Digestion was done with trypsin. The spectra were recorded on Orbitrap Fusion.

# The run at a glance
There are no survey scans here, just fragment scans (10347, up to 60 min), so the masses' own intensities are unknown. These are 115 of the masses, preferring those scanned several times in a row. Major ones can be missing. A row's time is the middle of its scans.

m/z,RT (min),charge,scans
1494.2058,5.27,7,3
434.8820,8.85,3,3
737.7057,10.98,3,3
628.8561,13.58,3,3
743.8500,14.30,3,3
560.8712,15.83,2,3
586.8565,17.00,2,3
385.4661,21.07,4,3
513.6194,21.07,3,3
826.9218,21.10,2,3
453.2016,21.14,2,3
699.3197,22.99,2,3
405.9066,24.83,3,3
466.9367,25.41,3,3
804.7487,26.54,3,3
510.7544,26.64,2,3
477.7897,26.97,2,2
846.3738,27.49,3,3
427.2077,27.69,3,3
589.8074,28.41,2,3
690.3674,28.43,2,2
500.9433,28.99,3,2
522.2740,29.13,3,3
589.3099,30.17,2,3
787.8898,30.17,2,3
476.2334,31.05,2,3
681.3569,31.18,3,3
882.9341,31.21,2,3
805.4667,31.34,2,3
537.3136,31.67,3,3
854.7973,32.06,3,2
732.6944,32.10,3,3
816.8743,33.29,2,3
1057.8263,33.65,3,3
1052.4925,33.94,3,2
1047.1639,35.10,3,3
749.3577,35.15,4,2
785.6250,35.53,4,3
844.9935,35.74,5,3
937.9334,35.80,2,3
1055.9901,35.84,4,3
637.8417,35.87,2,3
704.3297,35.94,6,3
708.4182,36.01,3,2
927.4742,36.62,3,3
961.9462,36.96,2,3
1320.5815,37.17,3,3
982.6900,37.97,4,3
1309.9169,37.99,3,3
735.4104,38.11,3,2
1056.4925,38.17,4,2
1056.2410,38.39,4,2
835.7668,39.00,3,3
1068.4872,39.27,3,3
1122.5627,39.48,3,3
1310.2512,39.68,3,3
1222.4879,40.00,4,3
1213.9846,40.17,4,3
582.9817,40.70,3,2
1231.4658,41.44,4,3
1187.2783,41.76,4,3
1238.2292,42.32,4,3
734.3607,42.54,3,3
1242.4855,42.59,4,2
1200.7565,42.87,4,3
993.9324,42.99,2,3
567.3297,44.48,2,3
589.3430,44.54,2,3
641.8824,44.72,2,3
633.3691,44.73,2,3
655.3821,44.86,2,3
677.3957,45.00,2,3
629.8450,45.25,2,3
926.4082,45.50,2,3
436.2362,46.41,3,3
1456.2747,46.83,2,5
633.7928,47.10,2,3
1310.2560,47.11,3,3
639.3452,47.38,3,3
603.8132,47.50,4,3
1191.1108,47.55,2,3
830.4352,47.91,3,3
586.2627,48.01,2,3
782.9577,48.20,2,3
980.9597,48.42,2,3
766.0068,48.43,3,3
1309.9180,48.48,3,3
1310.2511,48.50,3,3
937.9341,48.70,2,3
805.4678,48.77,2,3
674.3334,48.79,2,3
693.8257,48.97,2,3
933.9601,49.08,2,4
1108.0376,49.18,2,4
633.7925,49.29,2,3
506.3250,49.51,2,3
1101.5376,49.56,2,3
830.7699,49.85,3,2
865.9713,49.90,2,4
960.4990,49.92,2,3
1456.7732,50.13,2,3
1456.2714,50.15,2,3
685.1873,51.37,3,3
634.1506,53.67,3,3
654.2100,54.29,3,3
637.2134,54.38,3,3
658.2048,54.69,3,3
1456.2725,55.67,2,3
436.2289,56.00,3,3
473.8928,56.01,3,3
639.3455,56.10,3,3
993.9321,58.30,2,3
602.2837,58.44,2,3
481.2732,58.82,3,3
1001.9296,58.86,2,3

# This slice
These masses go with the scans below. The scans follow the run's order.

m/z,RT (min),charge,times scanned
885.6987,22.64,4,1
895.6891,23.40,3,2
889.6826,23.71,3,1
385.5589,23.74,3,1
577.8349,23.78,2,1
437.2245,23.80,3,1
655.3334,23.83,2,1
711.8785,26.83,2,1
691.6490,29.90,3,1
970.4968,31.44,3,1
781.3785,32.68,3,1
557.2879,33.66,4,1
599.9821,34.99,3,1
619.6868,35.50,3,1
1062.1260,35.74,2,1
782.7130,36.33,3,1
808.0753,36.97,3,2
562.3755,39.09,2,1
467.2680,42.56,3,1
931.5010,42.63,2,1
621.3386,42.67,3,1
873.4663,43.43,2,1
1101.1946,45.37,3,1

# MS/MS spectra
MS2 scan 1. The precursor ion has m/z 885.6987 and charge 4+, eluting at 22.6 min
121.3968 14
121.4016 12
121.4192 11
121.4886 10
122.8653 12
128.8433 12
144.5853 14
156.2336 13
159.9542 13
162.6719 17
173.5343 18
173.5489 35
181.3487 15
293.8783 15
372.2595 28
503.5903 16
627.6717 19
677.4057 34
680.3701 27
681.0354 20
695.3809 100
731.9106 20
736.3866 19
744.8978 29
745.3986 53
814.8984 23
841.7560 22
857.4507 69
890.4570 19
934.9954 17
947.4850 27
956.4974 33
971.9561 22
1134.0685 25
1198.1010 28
Suggested sequence: APPRPHKAPAQHAEPQPTPEQQQQSSESQPKK
Estimated confidence: 60%
Lower-ranked matches: none
Fragment matches:
372.2595  y3 +PKK
890.4570  y8
814.8984  y14^2
680.3701  b13^2
744.8978  b14^2 +E
857.4507  b16^2 +PQ
956.4974  b18^2 +PT
736.3866  b14-NH3^2
947.4850  b18-H2O^2
745.3986  b14^2 isotope

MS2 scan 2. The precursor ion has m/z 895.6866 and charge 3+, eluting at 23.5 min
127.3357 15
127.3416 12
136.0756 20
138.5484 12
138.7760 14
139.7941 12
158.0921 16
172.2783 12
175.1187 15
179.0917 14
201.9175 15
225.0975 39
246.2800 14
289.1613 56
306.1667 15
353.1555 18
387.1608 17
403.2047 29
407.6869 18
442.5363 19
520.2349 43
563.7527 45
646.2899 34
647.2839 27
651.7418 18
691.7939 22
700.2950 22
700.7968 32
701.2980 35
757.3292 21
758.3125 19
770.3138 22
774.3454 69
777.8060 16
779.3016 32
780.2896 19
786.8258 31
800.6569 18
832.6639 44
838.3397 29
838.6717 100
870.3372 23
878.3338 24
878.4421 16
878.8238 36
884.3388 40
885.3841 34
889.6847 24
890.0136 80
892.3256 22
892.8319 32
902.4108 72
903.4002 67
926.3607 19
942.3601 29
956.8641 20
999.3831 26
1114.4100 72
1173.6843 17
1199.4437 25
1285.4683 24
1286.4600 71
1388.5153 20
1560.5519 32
Suggested sequence: GDDRDGYYGN[+0.9840]GDTGDSHQQNENGGR
Estimated confidence: 95%
Lower-ranked matches: none
Fragment matches:
175.1187  y1 +R
289.1613  y3 +GG
403.2047  y4 +N
646.2899  y6 +NE
774.3454  y7 +Q
902.4108  y8 +Q
520.2349  y9^2 +H
563.7527  y10^2 +S
700.2950  y13^2 +TGD
838.3397  y23^3
779.3016  b7
942.3601  b8 +Y
999.3831  b9 +G
1114.4100  b10 +N[+0.9840]
1286.4600  b12 +GD
780.2896  b15^2 +TGD
892.3256  b17^2 +SH
158.0921  y1-NH3
757.3292  y7-NH3
885.3841  y8-NH3
691.7939  y13-NH3^2
777.8060  y15-NH3^2
889.6847  precursor-H2O^3
890.0136  precursor-NH3^3
225.0975  int SH
353.1555  int SHQ
387.1608  int DDR
136.0756  immonium Y
700.7968  y13^2 isotope
701.2980  y13^2 2nd isotope
892.8319  b17^2 isotope

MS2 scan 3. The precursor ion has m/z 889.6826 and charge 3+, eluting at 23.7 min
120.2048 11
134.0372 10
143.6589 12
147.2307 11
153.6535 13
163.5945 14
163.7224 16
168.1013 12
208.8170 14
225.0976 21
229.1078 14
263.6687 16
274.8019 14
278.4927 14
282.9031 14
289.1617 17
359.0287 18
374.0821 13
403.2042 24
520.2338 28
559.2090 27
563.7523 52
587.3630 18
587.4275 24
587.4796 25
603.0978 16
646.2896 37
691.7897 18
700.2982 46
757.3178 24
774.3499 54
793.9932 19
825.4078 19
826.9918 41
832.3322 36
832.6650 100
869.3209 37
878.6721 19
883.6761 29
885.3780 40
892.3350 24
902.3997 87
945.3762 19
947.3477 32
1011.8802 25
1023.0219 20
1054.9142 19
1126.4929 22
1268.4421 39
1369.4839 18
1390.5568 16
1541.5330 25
Suggested sequence: GDDRDGYYGN[-17.0265]GDTGDSHQQNENGGR
Estimated confidence: 35%
Lower-ranked matches: none
Fragment matches:
289.1617  y3 +GGR
403.2042  y4 +N
646.2896  y6 +NE
774.3499  y7 +Q
902.3997  y8 +Q
520.2338  y9^2 +H
1126.4929  y10 +S
563.7523  y10^2
700.2982  y13^2 +TGD
1054.9142  y20^2
793.9932  y22^3 +RD
832.3322  y23^3 +D
559.2090  b5
1268.4421  b12
1369.4839  b13 +T
1541.5330  b15 +GD
947.3477  b18^2 +SHQ
757.3178  y7-NH3
885.3780  y8-NH3
691.7897  y13-NH3^2
883.6761  precursor-H2O^3
225.0976  int SH
832.6650  y23^3 isotope

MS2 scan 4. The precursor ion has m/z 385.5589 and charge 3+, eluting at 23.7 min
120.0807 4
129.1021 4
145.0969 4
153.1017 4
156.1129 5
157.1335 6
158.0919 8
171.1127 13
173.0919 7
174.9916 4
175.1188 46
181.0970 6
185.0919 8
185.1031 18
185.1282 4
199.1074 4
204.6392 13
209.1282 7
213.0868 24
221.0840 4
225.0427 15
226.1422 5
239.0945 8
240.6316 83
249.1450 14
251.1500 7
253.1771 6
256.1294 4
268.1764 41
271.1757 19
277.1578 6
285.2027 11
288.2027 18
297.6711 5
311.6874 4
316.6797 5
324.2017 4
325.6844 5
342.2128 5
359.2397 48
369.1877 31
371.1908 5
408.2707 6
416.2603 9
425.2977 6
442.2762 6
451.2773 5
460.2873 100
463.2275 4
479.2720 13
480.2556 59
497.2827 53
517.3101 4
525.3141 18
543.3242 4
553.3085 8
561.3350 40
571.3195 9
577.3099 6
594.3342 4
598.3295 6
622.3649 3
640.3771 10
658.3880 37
Suggested sequence: KRPDPTTAIR
Estimated confidence: 99%
Lower-ranked matches: none
Fragment matches:
175.1188  y1 +R
288.2027  y2 +I
359.2397  y3 +A
460.2873  y4 +T
561.3350  y5 +T
658.3880  y6 +P
285.2027  b2 +KR
497.2827  b4 +PD
249.1450  b4^2
594.3342  b5 +P
297.6711  b5^2
158.0919  y1-NH3
271.1757  y2-NH3
342.2128  y3-NH3
442.2762  y4-H2O
543.3242  y5-H2O
640.3771  y6-H2O
268.1764  b2-NH3
479.2720  b4-H2O
480.2556  b4-NH3
240.6316  b4-NH3^2
577.3099  b5-NH3
145.0969  int TA-CO
157.1335  int AI-CO
171.1127  int PT-CO
173.0919  int TA
181.0970  int PT-H2O
185.0919  int PD-CO
185.1282  int AI
199.1074  int PT
213.0868  int PD
369.1877  int RPD
371.1908  int PTTA

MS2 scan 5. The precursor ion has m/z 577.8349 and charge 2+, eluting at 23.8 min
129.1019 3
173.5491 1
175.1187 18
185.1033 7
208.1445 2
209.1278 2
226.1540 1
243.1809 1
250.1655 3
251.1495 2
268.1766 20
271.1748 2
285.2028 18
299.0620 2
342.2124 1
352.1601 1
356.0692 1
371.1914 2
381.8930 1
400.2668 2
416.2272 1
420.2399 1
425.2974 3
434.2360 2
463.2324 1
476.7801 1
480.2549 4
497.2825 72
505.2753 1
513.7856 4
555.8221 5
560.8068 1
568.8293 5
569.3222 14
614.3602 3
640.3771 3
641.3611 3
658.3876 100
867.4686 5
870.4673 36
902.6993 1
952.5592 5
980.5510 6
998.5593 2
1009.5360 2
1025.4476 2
Same neutral mass as scan 4, in a different charge state and at about the same time. Shared peaks include scan 4's b2, b4, y1 and y6.
Suggested sequence: KRPDPTTAIR
Estimated confidence: 99%
Lower-ranked matches: none
Fragment matches:
175.1187  y1 +R
658.3876  y6
870.4673  y8 +PD
513.7856  y9^2 +R
285.2028  b2 +KR
497.2825  b4 +PD
867.4686  b8
434.2360  b8^2
980.5510  b9 +I
271.1748  y2-NH3
342.2124  y3-NH3
640.3771  y6-H2O
641.3611  y6-NH3
1009.5360  y9-NH3
505.2753  y9-NH3^2
268.1766  b2-NH3
480.2549  b4-NH3
952.5592  a9
568.8293  precursor-H2O^2
569.3222  precursor-NH3^2
371.1914  int PTTA

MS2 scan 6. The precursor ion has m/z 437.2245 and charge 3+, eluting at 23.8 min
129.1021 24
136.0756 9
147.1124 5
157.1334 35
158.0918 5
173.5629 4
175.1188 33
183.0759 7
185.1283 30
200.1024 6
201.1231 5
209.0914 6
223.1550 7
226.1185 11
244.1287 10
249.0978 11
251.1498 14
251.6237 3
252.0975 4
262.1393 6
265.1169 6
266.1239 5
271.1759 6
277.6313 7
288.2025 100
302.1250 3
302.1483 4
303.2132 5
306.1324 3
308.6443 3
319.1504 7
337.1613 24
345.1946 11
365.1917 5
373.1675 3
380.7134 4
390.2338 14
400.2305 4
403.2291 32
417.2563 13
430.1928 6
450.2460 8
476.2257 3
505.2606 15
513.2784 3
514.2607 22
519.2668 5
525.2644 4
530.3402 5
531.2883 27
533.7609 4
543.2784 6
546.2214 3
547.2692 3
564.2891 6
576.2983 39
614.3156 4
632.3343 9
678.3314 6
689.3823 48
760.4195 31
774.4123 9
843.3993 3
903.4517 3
Suggested sequence: AQHLNNTQDLR
Estimated confidence: 99%
Lower-ranked matches: none
Fragment matches:
175.1188  y1 +R
288.2025  y2 +L
403.2291  y3 +D
531.2883  y4 +Q
632.3343  y5 +T
200.1024  b2 +AQ
337.1613  b3 +H
450.2460  b4 +L
564.2891  b5 +N
678.3314  b6 +N
158.0918  y1-NH3
271.1759  y2-NH3
513.2784  y4-H2O
514.2607  y4-NH3
843.3993  y7-NH3
183.0759  b2-NH3
319.1504  b3-H2O
223.1550  int HL-CO
251.1498  int HL
266.1239  int QH
365.1917  int HLN
Likely also present: NKYEDEINKR (3+), giving y2 303.2132, y3 417.2563, y4 530.3402, y6 774.4123, y7 903.4517

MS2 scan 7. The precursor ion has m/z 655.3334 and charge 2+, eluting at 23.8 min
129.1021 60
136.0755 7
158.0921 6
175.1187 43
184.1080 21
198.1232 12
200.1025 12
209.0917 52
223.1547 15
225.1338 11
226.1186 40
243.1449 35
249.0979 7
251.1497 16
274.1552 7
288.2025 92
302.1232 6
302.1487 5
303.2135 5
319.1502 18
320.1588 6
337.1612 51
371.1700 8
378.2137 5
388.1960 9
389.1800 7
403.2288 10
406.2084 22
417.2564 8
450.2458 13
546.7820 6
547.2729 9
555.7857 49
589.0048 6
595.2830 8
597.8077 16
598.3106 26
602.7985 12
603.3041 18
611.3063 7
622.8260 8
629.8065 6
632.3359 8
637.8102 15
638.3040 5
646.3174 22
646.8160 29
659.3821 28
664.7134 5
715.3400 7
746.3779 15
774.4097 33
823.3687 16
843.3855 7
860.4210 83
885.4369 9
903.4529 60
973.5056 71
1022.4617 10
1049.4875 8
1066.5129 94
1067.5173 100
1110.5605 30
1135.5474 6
Same neutral mass as scan 6, in a different charge state and at about the same time. The peaks in common include that scan's b2, b3, b4, y1, y2, y3 and y5.
Suggested sequence: AQHLNNTQDLR
Estimated confidence: 99%
Lower-ranked matches: none
Fragment matches:
175.1187  y1 +R
288.2025  y2 +L
403.2288  y3 +D
632.3359  y5 +TQ
746.3779  y6 +N
860.4210  y7 +N
973.5056  y8 +L
1110.5605  y9 +H
555.7857  y9^2
200.1025  b2 +AQ
337.1612  b3 +H
450.2458  b4 +L
1022.4617  b9
1135.5474  b10 +L
158.0921  y1-NH3
546.7820  y9-H2O^2
611.3063  y10-NH3^2
319.1502  b3-H2O
646.8160  precursor-NH3^2
223.1547  int HL-CO
251.1497  int HL
Likely also present: NKYEDEINKR (2+), giving b2 243.1449, y2 303.2135, b3 406.2084, y3 417.2564, y5 659.3821, y6 774.4097, y7 903.4529, y8 1066.5129

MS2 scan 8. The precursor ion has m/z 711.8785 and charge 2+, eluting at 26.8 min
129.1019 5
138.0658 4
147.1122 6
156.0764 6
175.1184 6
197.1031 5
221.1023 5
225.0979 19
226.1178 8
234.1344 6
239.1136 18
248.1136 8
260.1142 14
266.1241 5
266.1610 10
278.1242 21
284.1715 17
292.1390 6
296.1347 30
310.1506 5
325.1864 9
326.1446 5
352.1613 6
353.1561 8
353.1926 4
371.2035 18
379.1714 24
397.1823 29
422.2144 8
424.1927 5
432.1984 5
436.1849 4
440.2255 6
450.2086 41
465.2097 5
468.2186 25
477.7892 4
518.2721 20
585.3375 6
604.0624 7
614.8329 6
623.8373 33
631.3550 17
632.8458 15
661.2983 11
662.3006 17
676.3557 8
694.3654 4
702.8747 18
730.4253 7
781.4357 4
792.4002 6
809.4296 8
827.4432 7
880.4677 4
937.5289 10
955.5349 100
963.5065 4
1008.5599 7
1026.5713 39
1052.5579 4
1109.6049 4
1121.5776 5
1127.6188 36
Suggested sequence: ASHTAPQVLFSHK
Estimated confidence: 99%
Lower-ranked matches: none
Fragment matches:
147.1122  y1 +K
284.1715  y2 +H
371.2035  y3 +S
518.2721  y4 +F
631.3550  y5 +L
730.4253  y6 +V
955.5349  y8 +PQ
1026.5713  y9 +A
1127.6188  y10 +T
632.8458  y11^2 +H
676.3557  y12^2 +S
296.1347  b3 +ASH
397.1823  b4 +T
468.2186  b5 +A
792.4002  b8 +PQV
1052.5579  b10 +LF
129.1019  y1-H2O
266.1610  y2-H2O
353.1926  y3-H2O
937.5289  y8-H2O
1008.5599  y9-H2O
1109.6049  y10-H2O
623.8373  y11-H2O^2
278.1242  b3-H2O
379.1714  b4-H2O
450.2086  b5-H2O
1121.5776  b11-H2O
440.2255  a5
702.8747  precursor-H2O^2
197.1031  int SH-CO
221.1023  int HT-H2O
225.0979  int SH
226.1178  int PQ
239.1136  int HT
292.1390  int HTA-H2O
310.1506  int HTA
325.1864  int PQV
326.1446  int SHT
585.3375  int PQVLF

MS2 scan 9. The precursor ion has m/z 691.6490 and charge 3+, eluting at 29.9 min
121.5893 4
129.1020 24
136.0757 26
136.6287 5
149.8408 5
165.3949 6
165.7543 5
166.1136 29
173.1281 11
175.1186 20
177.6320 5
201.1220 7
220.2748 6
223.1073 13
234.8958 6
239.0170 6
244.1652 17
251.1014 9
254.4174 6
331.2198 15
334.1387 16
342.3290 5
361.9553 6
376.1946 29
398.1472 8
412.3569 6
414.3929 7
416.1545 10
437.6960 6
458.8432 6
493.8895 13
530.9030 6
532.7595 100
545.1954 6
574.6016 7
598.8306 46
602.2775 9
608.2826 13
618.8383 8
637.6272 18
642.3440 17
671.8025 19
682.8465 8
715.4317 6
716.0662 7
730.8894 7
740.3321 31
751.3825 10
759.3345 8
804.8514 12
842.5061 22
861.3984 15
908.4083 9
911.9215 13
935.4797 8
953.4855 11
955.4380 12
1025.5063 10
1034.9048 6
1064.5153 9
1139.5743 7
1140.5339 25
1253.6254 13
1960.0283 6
Suggested sequence: YSTLEHYDPTDYAADRR
Estimated confidence: 99%
Lower-ranked matches: none
Fragment matches:
175.1186  y1 +R
331.2198  y2 +R
166.1136  y2^2
751.3825  y6
376.1946  y6^2
1064.5153  y9 +PTD
532.7595  y9^2
671.8025  y11^2 +YD
740.3321  y12^2 +H
804.8514  y13^2 +E
861.3984  y14^2 +L
574.6016  y14^3
911.9215  y15^2 +T
608.2826  y15^3
955.4380  y16^2 +S
251.1014  b2 +YS
334.1387  b3-H2O
223.1073  a2
416.1545  int HYD
545.1954  int EHYD
136.0757  immonium Y

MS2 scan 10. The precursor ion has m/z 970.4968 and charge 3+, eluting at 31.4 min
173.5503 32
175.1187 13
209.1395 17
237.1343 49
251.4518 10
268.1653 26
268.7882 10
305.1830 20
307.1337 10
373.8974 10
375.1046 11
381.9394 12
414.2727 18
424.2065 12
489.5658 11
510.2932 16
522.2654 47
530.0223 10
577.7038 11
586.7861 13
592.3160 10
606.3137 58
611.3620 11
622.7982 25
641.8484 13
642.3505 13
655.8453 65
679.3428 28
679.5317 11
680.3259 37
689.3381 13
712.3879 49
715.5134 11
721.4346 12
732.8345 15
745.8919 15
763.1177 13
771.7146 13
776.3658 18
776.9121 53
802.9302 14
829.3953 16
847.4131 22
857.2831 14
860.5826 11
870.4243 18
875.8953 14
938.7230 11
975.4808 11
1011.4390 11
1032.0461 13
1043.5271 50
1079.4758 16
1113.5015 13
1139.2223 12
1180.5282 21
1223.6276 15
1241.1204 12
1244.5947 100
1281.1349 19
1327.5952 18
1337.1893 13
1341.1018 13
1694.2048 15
Suggested sequence: HVIDSHSAPVPAVLEIPSKDHPYDASK
Estimated confidence: 90%
Lower-ranked matches: none
Fragment matches:
305.1830  y3 +ASK
680.3259  y6 +PYD
1244.5947  y11
622.7982  y11^2
679.3428  y12^2 +I
1032.0461  y19^2
1337.1893  y25^2
237.1343  b2 +HV
689.3381  b6
776.3658  b7 +S
847.4131  b8 +A
424.2065  b8^2
1043.5271  b10 +PV
522.2654  b10^2
606.3137  b12^2 +PA
655.8453  b13^2 +V
712.3879  b14^2 +L
776.9121  b15^2 +E
829.3953  b8-H2O
209.1395  a2
268.1653  int APV
510.2932  int PAVLE

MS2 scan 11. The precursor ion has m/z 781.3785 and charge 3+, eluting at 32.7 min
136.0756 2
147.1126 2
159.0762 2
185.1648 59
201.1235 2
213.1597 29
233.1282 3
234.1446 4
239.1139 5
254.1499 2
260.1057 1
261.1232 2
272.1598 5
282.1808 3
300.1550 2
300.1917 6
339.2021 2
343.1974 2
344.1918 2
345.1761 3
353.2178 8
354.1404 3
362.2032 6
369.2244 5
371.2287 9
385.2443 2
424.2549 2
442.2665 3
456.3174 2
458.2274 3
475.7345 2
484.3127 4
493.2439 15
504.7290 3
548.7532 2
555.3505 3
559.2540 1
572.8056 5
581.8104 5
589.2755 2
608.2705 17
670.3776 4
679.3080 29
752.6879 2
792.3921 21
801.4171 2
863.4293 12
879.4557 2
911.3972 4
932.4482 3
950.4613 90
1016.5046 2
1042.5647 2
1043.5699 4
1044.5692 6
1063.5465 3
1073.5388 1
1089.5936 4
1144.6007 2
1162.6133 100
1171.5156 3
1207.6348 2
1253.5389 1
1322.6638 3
Suggested sequence: SHGAHVMSGPYEPLQYDVINK
Estimated confidence: 60%
Lower-ranked matches: none
Fragment matches:
147.1126  y1 +K
879.4557  y7
1089.5936  y9 +PL
1253.5389  b12
136.0756  immonium Y

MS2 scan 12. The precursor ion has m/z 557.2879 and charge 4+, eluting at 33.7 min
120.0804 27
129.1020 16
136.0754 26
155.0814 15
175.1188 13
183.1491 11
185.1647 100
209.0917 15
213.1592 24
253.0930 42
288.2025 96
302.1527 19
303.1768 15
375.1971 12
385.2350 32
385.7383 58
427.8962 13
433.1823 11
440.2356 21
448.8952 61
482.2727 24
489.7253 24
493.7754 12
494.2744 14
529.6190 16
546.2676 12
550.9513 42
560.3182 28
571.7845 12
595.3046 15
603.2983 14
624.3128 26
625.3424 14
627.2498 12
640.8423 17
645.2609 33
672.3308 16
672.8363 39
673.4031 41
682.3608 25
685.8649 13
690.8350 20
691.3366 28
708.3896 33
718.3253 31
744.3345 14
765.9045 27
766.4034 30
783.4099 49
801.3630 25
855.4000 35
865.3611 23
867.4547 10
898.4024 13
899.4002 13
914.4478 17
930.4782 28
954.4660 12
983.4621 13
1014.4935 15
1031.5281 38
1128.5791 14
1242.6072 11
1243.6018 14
Suggested sequence: LVDAYHGTPLQTFTGHLNNK
Estimated confidence: 90%
Lower-ranked matches: none
Fragment matches:
375.1971  y3 +NNK
625.3424  y5 +HL
682.3608  y6 +G
783.4099  y7 +T
930.4782  y8 +F
1031.5281  y9 +T
213.1592  b2 +LV
954.4660  b9
129.1020  y1-H2O
1014.4935  y9-NH3
571.7845  y10-NH3^2
185.1647  a2
120.0804  immonium F
136.0754  immonium Y
Likely also present: QPVPGVLLM[+15.9949]DYHQR (3+), giving y1 175.1188, y2 303.1768, y3 440.2356, y4 603.2983, y5 718.3253, y6 865.3611

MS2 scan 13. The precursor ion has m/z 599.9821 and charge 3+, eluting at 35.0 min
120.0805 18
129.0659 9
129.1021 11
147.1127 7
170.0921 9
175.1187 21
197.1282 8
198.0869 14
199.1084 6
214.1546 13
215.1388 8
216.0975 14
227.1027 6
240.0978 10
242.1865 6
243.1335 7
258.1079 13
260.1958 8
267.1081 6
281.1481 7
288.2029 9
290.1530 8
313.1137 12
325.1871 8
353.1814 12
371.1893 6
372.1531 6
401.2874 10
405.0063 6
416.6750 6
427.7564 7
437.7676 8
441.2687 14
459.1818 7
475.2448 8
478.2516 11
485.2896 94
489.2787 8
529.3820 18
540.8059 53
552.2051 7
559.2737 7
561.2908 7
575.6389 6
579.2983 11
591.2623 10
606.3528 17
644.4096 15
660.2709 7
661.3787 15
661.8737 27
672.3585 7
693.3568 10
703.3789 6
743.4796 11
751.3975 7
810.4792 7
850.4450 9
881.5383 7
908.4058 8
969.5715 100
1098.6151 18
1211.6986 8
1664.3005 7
Suggested sequence: GGTNEQIEPEVDKLLR
Estimated confidence: 99%
Lower-ranked matches: none
Fragment matches:
175.1187  y1 +R
288.2029  y2 +L
401.2874  y3 +L
529.3820  y4 +K
644.4096  y5 +D
743.4796  y6 +V
969.5715  y8 +PE
485.2896  y8^2
1098.6151  y9 +E
1211.6986  y10 +I
606.3528  y10^2
216.0975  b3 +GGT
459.1818  b5 +NE
427.7564  y7-H2O^2
540.8059  y9-H2O^2
661.3787  y11-H2O^2
661.8737  y11-NH3^2
198.0869  b3-H2O
313.1137  b4-NH3
908.4058  b9-H2O
199.1084  int EP-CO
215.1388  int IE-CO
227.1027  int EP
240.0978  int EQ-H2O
242.1865  int KL
243.1335  int IE
258.1079  int EQ
353.1814  int EQI-H2O
371.1893  int EQI
372.1531  int NEQ

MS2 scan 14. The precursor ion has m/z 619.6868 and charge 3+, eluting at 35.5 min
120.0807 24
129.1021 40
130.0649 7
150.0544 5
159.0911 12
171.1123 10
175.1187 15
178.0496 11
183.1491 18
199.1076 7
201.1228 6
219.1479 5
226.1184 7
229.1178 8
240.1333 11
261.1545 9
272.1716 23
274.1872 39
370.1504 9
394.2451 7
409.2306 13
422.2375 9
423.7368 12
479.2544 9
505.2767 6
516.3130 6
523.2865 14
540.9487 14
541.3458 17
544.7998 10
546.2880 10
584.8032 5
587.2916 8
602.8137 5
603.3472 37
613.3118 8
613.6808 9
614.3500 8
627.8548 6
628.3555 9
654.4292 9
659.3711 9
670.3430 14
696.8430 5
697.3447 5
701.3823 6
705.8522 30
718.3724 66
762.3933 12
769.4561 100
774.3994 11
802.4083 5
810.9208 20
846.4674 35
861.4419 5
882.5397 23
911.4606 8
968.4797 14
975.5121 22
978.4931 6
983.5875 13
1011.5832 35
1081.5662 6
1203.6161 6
Suggested sequence: LRSALLDLEKDSLEVR
Estimated confidence: 99%
Lower-ranked matches: none
Fragment matches:
175.1187  y1 +R
274.1872  y2 +V
516.3130  y4 +LE
603.3472  y5 +S
718.3724  y6 +D
846.4674  y7 +K
423.7368  y7^2
975.5121  y8 +E
544.7998  y9^2 +L
1203.6161  y10 +D
541.3458  b5
654.4292  b6 +L
769.4561  b7 +D
882.5397  b8 +L
1011.5832  b9 +E
627.8548  b11^2 +KD
479.2544  y8-H2O^2
983.5875  a9
613.6808  precursor-H2O^3
201.1228  int SL
229.1178  int LD
628.3555  b11^2 isotope

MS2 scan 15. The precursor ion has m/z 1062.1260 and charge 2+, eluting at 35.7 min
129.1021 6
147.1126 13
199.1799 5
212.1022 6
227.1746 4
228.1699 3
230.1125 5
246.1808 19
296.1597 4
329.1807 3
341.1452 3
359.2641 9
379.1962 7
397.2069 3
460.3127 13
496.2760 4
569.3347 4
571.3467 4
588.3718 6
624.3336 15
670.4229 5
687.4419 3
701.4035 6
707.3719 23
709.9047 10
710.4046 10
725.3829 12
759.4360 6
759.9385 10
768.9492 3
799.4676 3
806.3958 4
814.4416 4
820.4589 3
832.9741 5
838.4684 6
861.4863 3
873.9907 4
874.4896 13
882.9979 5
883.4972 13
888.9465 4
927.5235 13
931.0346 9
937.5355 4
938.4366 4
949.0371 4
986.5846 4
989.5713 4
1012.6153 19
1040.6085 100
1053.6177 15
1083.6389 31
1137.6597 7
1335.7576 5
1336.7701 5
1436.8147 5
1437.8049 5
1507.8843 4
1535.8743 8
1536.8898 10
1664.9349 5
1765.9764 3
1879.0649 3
Suggested sequence: LISSLREQLPPTTVQTIVK
Estimated confidence: 99%
Lower-ranked matches: none
Fragment matches:
147.1126  y1 +K
246.1808  y2 +V
359.2641  y3 +I
460.3127  y4 +T
588.3718  y5 +Q
687.4419  y6 +V
986.5846  y9 +PTT
1083.6389  y10 +P
949.0371  y17^2
227.1746  b2 +LI
670.4229  b6
799.4676  b7 +E
927.5235  b8 +Q
1040.6085  b9 +L
1137.6597  b10 +P
569.3347  b10^2
1335.7576  b12 +PT
1436.8147  b13 +T
1535.8743  b14 +V
882.9979  b16^2 +QT
129.1021  y1-H2O
228.1699  y2-H2O
571.3467  y5-NH3
1879.0649  y17-H2O
709.9047  b13-H2O^2
759.4360  b14-H2O^2
873.9907  b16-H2O^2
874.4896  b16-NH3^2
199.1799  a2
1012.6153  a9
1507.8843  a14
1053.6177  precursor-NH3^2
212.1022  int QT-H2O
230.1125  int QT
296.1597  int PPT
329.1807  int TVQ
397.2069  int PPTT
496.2760  int PPTTV
624.3336  int PPTTVQ
710.4046  b13-H2O^2 isotope
759.9385  b14-H2O^2 isotope
1336.7701  b12 isotope
1536.8898  b14 isotope

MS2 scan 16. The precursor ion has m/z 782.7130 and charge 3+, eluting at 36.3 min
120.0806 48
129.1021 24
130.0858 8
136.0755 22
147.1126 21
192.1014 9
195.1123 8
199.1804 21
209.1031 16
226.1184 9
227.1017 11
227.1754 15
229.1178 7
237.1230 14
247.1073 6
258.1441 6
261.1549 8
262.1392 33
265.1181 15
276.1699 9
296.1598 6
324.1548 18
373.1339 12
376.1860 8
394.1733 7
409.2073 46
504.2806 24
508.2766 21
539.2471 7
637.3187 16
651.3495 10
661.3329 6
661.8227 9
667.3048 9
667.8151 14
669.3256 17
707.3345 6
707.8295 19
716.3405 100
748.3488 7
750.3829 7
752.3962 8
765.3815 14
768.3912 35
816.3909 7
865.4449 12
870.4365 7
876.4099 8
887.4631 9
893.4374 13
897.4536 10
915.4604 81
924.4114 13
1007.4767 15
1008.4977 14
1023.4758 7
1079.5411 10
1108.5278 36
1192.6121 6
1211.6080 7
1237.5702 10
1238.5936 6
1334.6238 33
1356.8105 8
Suggested sequence: YTFKEVFPPETNQQEVFDK
Estimated confidence: 99%
Lower-ranked matches: none
Fragment matches:
147.1126  y1 +K
262.1392  y2 +D
409.2073  y3 +F
508.2766  y4 +V
637.3187  y5 +E
765.3815  y6 +Q
893.4374  y7 +Q
1007.4767  y8 +N
1108.5278  y9 +T
1237.5702  y10 +E
1334.6238  y11 +P
667.8151  y11^2
716.3405  y12^2 +P
265.1181  b2 +YT
669.3256  b5 +FKE
768.3912  b6 +V
915.4604  b7 +F
129.1021  y1-H2O
130.0858  y1-NH3
748.3488  y6-NH3
876.4099  y7-NH3
707.3345  y12-H2O^2
707.8295  y12-NH3^2
247.1073  b2-H2O
394.1733  b3-H2O
750.3829  b6-H2O
376.1860  b6-NH3^2
897.4536  b7-H2O
661.3329  b11-H2O^2
661.8227  b11-NH3^2
237.1230  a2
887.4631  a7
195.1123  int PP
227.1017  int PE
229.1178  int EV
258.1441  int KE
276.1699  int FK
324.1548  int PPE
504.2806  int FKEV
539.2471  int PPETN
667.3048  int PPETNQ
120.0806  immonium F
136.0755  immonium Y

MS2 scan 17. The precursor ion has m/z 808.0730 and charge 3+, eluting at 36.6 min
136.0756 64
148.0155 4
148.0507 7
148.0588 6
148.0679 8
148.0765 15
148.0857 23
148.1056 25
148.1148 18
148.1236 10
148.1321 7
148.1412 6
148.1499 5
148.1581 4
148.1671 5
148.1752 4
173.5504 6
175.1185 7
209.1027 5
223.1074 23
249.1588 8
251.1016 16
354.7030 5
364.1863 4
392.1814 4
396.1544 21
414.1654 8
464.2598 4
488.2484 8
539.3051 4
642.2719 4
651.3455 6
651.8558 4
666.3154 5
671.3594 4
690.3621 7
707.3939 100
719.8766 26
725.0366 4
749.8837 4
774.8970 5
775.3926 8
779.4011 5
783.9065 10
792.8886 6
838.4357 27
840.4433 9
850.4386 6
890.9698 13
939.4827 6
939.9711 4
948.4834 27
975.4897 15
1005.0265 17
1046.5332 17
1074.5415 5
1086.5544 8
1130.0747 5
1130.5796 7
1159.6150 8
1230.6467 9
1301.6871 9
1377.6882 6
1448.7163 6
Suggested sequence: YSYLDTLQHAALAHMPAHNIR
Estimated confidence: 99%
Lower-ranked matches: none
Fragment matches:
175.1185  y1 +R
539.3051  y4 +HNI
707.3939  y6 +PA
838.4357  y7 +M
975.4897  y8 +H
488.2484  y8^2
1046.5332  y9 +A
1159.6150  y10 +L
1230.6467  y11 +A
1301.6871  y12 +A
651.3455  y12^2
719.8766  y13^2 +H
783.9065  y14^2 +Q
840.4433  y15^2 +L
890.9698  y16^2 +T
948.4834  y17^2 +D
1005.0265  y18^2 +L
1086.5544  y19^2 +Y
1130.0747  y20^2 +S
251.1016  b2 +YS
414.1654  b3 +Y
642.2719  b5 +LD
792.8886  b14^2
690.3621  y6-NH3
775.3926  y14-NH3^2
939.4827  y17-H2O^2
939.9711  y17-NH3^2
396.1544  b3-H2O
223.1074  a2
209.1027  int HA
364.1863  int SYL
392.1814  int YLD
136.0756  immonium Y
1130.5796  y20^2 isotope

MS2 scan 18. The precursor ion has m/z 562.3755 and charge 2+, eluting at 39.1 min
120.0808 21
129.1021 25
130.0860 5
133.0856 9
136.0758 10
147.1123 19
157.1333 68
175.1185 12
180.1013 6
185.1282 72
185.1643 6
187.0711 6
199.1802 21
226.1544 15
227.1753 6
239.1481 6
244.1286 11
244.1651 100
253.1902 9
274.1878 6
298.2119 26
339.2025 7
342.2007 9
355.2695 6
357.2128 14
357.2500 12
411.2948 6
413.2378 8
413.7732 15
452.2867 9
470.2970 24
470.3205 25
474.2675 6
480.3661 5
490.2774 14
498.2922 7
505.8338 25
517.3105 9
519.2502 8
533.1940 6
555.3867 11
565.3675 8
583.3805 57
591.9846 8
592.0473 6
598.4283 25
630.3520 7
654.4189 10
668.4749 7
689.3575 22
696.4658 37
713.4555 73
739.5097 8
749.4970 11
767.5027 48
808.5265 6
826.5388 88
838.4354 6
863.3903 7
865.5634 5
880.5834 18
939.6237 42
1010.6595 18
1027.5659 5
Suggested sequence: LAILDKLLPK
Estimated confidence: 99%
Lower-ranked matches: none
Fragment matches:
147.1123  y1 +K
244.1651  y2 +P
357.2500  y3 +L
598.4283  y5 +KL
713.4555  y6 +D
826.5388  y7 +L
413.7732  y7^2
939.6237  y8 +I
1010.6595  y9 +A
505.8338  y9^2
185.1282  b2 +LA
298.2119  b3 +I
411.2948  b4 +L
654.4189  b6 +DK
767.5027  b7 +L
880.5834  b8 +L
129.1021  y1-H2O
130.0860  y1-NH3
226.1544  y2-H2O
808.5265  y7-H2O
749.4970  b7-H2O
157.1333  a2
739.5097  a7
199.1802  int IL-CO
227.1753  int IL
244.1286  int DK
342.2007  int ILD
355.2695  int KLL
357.2128  int LDK
413.2378  int AILD
470.2970  int ILDK

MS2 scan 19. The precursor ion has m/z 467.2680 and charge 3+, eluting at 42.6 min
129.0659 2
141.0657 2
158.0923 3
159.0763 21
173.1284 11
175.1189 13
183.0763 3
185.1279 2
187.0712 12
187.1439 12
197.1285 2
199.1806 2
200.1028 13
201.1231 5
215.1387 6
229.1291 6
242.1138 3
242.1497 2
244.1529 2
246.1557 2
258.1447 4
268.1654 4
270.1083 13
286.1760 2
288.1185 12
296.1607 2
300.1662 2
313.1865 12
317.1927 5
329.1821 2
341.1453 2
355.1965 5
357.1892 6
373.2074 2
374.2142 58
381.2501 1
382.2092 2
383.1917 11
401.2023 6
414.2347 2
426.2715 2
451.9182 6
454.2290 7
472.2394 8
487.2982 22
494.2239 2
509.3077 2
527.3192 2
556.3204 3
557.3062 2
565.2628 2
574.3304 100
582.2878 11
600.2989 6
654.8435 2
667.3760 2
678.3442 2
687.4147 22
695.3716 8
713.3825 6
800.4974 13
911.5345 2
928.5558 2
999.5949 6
Suggested sequence: DATIAQLISLGAAR
Estimated confidence: 99%
Lower-ranked matches: none
Fragment matches:
175.1189  y1 +R
246.1557  y2 +A
317.1927  y3 +A
374.2142  y4 +G
487.2982  y5 +L
244.1529  y5^2
574.3304  y6 +S
687.4147  y7 +I
800.4974  y8 +L
928.5558  y9 +Q
999.5949  y10 +A
187.0712  b2 +DA
288.1185  b3 +T
401.2023  b4 +I
472.2394  b5 +A
600.2989  b6 +Q
713.3825  b7 +L
158.0923  y1-NH3
229.1291  y2-NH3
300.1662  y3-NH3
357.1892  y4-NH3
556.3204  y6-H2O
557.3062  y6-NH3
911.5345  y9-NH3
270.1083  b3-H2O
383.1917  b4-H2O
454.2290  b5-H2O
582.2878  b6-H2O
695.3716  b7-H2O
159.0763  a2
373.2074  a4
129.0659  int GA
173.1284  int IS-CO
185.1279  int IA
187.1439  int TI-CO
197.1285  int TI-H2O
200.1028  int AQ
201.1231  int IS
215.1387  int TI
242.1497  int QL
258.1447  int SLG
268.1654  int ATI-H2O
286.1760  int ATI
313.1865  int IAQ
329.1821  int SLGA
414.2347  int TIAQ
426.2715  int IAQL

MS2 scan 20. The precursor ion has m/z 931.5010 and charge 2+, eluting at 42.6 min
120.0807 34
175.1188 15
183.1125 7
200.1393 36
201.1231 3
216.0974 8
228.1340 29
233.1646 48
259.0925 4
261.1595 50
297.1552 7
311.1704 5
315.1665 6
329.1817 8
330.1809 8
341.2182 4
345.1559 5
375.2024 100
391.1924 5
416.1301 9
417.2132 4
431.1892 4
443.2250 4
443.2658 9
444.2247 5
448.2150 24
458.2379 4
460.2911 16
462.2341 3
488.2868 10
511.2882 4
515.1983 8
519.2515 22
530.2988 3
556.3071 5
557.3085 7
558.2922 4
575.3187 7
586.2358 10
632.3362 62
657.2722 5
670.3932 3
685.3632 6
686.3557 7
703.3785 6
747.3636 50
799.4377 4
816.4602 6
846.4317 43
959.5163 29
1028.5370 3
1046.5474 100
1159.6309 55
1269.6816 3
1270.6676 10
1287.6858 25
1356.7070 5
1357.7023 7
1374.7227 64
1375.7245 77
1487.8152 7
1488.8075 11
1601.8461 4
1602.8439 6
Suggested sequence: FLNISQLSLVDLAGSER
Estimated confidence: 99%
Lower-ranked matches: none
Fragment matches:
175.1188  y1 +R
391.1924  y3 +SE
448.2150  y4 +G
519.2515  y5 +A
632.3362  y6 +L
747.3636  y7 +D
846.4317  y8 +V
959.5163  y9 +L
1046.5474  y10 +S
1159.6309  y11 +L
1287.6858  y12 +Q
1374.7227  y13 +S
1487.8152  y14 +I
1601.8461  y15 +N
261.1595  b2 +FL
375.2024  b3 +N
488.2868  b4 +I
575.3187  b5 +S
703.3785  b6 +Q
816.4602  b7 +L
431.1892  y4-NH3
1028.5370  y10-H2O
1269.6816  y12-H2O
1270.6676  y12-NH3
1356.7070  y13-H2O
1357.7023  y13-NH3
557.3085  b5-H2O
558.2922  b5-NH3
685.3632  b6-H2O
686.3557  b6-NH3
799.4377  b7-NH3
233.1646  a2
460.2911  a4
183.1125  int IS-H2O
200.1393  int LN-CO
201.1231  int IS
216.0974  int SQ
228.1340  int LN
297.1552  int NIS-H2O
311.1704  int ISQ-H2O
315.1665  int NIS
329.1817  int ISQ
341.2182  int LNI
443.2250  int NISQ
120.0807  immonium F
1375.7245  y13 isotope
1488.8075  y14 isotope
1602.8439  y15 isotope

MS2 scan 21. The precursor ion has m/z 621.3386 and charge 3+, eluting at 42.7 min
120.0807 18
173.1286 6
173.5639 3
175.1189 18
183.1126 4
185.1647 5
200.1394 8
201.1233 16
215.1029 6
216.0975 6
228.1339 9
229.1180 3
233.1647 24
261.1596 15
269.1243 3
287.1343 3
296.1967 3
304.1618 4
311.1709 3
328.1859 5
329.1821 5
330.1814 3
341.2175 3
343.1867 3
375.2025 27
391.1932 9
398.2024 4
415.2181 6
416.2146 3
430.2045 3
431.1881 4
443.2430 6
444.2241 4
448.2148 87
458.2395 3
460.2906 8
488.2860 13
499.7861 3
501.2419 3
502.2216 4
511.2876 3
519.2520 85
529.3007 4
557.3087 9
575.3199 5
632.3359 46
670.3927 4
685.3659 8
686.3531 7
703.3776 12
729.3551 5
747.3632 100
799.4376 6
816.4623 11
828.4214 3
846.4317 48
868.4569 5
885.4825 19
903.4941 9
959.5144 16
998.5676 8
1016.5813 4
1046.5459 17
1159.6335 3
The same neutral mass as scan 20, at another charge and at about the same time. The peaks in common include that scan's y4, y5, y6, y7, y8, y9, y10 and y11.
Suggested sequence: FLNISQLSLVDLAGSER
Estimated confidence: 99%
Lower-ranked matches: none
Fragment matches:
175.1189  y1 +R
304.1618  y2 +E
391.1932  y3 +S
448.2148  y4 +G
519.2520  y5 +A
632.3359  y6 +L
747.3632  y7 +D
846.4317  y8 +V
959.5144  y9 +L
1046.5459  y10 +S
1159.6335  y11 +L
261.1596  b2 +FL
375.2025  b3 +N
488.2860  b4 +I
575.3199  b5 +S
703.3776  b6 +Q
816.4623  b7 +L
903.4941  b8 +S
1016.5813  b9 +L
287.1343  y2-NH3
430.2045  y4-H2O
431.1881  y4-NH3
216.0975  y4-NH3^2
501.2419  y5-H2O
502.2216  y5-NH3
729.3551  y7-H2O
828.4214  y8-H2O
557.3087  b5-H2O
685.3659  b6-H2O
686.3531  b6-NH3
799.4376  b7-NH3
885.4825  b8-H2O
998.5676  b9-H2O
233.1647  a2
460.2906  a4
173.1286  int IS-CO
183.1126  int IS-H2O
200.1394  int LN-CO
201.1233  int IS
215.1029  int VD
228.1339  int LN
229.1180  int DL
311.1709  int ISQ-H2O
328.1859  int LVD
329.1821  int ISQ
341.2175  int LNI
415.2181  int SLVD
416.2146  int SQLS
120.0807  immonium F

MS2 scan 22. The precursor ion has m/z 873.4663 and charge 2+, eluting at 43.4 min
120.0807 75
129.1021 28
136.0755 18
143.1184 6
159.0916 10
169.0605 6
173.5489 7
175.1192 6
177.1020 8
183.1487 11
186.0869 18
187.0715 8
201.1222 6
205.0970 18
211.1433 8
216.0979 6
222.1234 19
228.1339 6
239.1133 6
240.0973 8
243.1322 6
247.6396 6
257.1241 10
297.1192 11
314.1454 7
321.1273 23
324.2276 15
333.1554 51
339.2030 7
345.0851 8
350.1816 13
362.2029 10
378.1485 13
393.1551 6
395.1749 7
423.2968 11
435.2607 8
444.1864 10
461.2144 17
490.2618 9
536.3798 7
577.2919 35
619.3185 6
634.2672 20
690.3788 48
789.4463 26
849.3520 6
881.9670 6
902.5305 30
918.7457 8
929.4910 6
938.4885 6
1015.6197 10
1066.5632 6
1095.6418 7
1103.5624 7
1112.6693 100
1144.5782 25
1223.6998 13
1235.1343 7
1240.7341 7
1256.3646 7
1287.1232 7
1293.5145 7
Suggested sequence: [+42.0106]-MFGQQPILVLSQNTK
Estimated confidence: 99%
Lower-ranked matches: none
Fragment matches:
362.2029  y3 +NTK
490.2618  y4 +Q
577.2919  y5 +S
690.3788  y6 +L
789.4463  y7 +V
902.5305  y8 +L
1015.6197  y9 +I
1112.6693  y10 +P
1240.7341  y11 +Q
321.1273  b2 +[+42.0106]-MF
378.1485  b3 +G
634.2672  b5 +QQ
129.1021  y1-H2O
1095.6418  y10-NH3
1223.6998  y11-NH3
177.1020  int FG-CO
183.1487  int PI-CO
186.0869  int GQ
201.1222  int LS
205.0970  int FG
211.1433  int PI
216.0979  int SQ
257.1241  int QQ
314.1454  int GQQ
324.2276  int PIL
333.1554  int FGQ
339.2030  int QPI
423.2968  int PILV
461.2144  int FGQQ
536.3798  int PILVL
120.0807  immonium F

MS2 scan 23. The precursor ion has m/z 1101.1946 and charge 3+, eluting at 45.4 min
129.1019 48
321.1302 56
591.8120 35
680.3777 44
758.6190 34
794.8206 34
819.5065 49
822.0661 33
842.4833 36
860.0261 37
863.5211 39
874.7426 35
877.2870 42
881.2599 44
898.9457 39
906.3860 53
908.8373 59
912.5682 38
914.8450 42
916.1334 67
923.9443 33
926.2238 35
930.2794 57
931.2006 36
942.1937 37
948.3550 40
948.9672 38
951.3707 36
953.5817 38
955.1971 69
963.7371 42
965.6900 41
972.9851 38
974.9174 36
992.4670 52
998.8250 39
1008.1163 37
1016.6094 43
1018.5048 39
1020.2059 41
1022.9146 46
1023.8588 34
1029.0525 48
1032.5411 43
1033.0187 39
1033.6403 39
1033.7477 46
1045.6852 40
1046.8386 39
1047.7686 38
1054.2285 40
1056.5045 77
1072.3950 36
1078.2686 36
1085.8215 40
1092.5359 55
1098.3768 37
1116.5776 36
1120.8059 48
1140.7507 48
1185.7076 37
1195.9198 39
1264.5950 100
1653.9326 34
Suggested sequence: not identified

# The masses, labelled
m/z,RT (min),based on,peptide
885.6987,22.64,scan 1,APPRPHKAPAQHAEPQPTPEQQQQSSESQPKK (uncertain)
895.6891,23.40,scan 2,GDDRDGYYGN[+0.9840]GDTGDSHQQNENGGR
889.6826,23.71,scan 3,GDDRDGYYGN[-17.0265]GDTGDSHQQNENGGR (only a guess)
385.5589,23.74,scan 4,KRPDPTTAIR
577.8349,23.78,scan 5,KRPDPTTAIR
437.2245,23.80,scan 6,AQHLNNTQDLR
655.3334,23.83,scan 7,AQHLNNTQDLR
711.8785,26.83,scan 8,ASHTAPQVLFSHK
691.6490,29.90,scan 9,YSTLEHYDPTDYAADRR
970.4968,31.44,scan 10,HVIDSHSAPVPAVLEIPSKDHPYDASK
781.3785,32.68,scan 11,SHGAHVMSGPYEPLQYDVINK (uncertain)
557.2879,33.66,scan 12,LVDAYHGTPLQTFTGHLNNK
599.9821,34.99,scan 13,GGTNEQIEPEVDKLLR
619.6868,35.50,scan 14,LRSALLDLEKDSLEVR
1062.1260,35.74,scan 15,LISSLREQLPPTTVQTIVK
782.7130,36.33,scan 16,YTFKEVFPPETNQQEVFDK
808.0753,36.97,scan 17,YSYLDTLQHAALAHMPAHNIR
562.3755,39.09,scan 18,LAILDKLLPK
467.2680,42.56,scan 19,DATIAQLISLGAAR
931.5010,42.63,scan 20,FLNISQLSLVDLAGSER
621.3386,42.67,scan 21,FLNISQLSLVDLAGSER
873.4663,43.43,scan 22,[+42.0106]-MFGQQPILVLSQNTK
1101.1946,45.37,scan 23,not assigned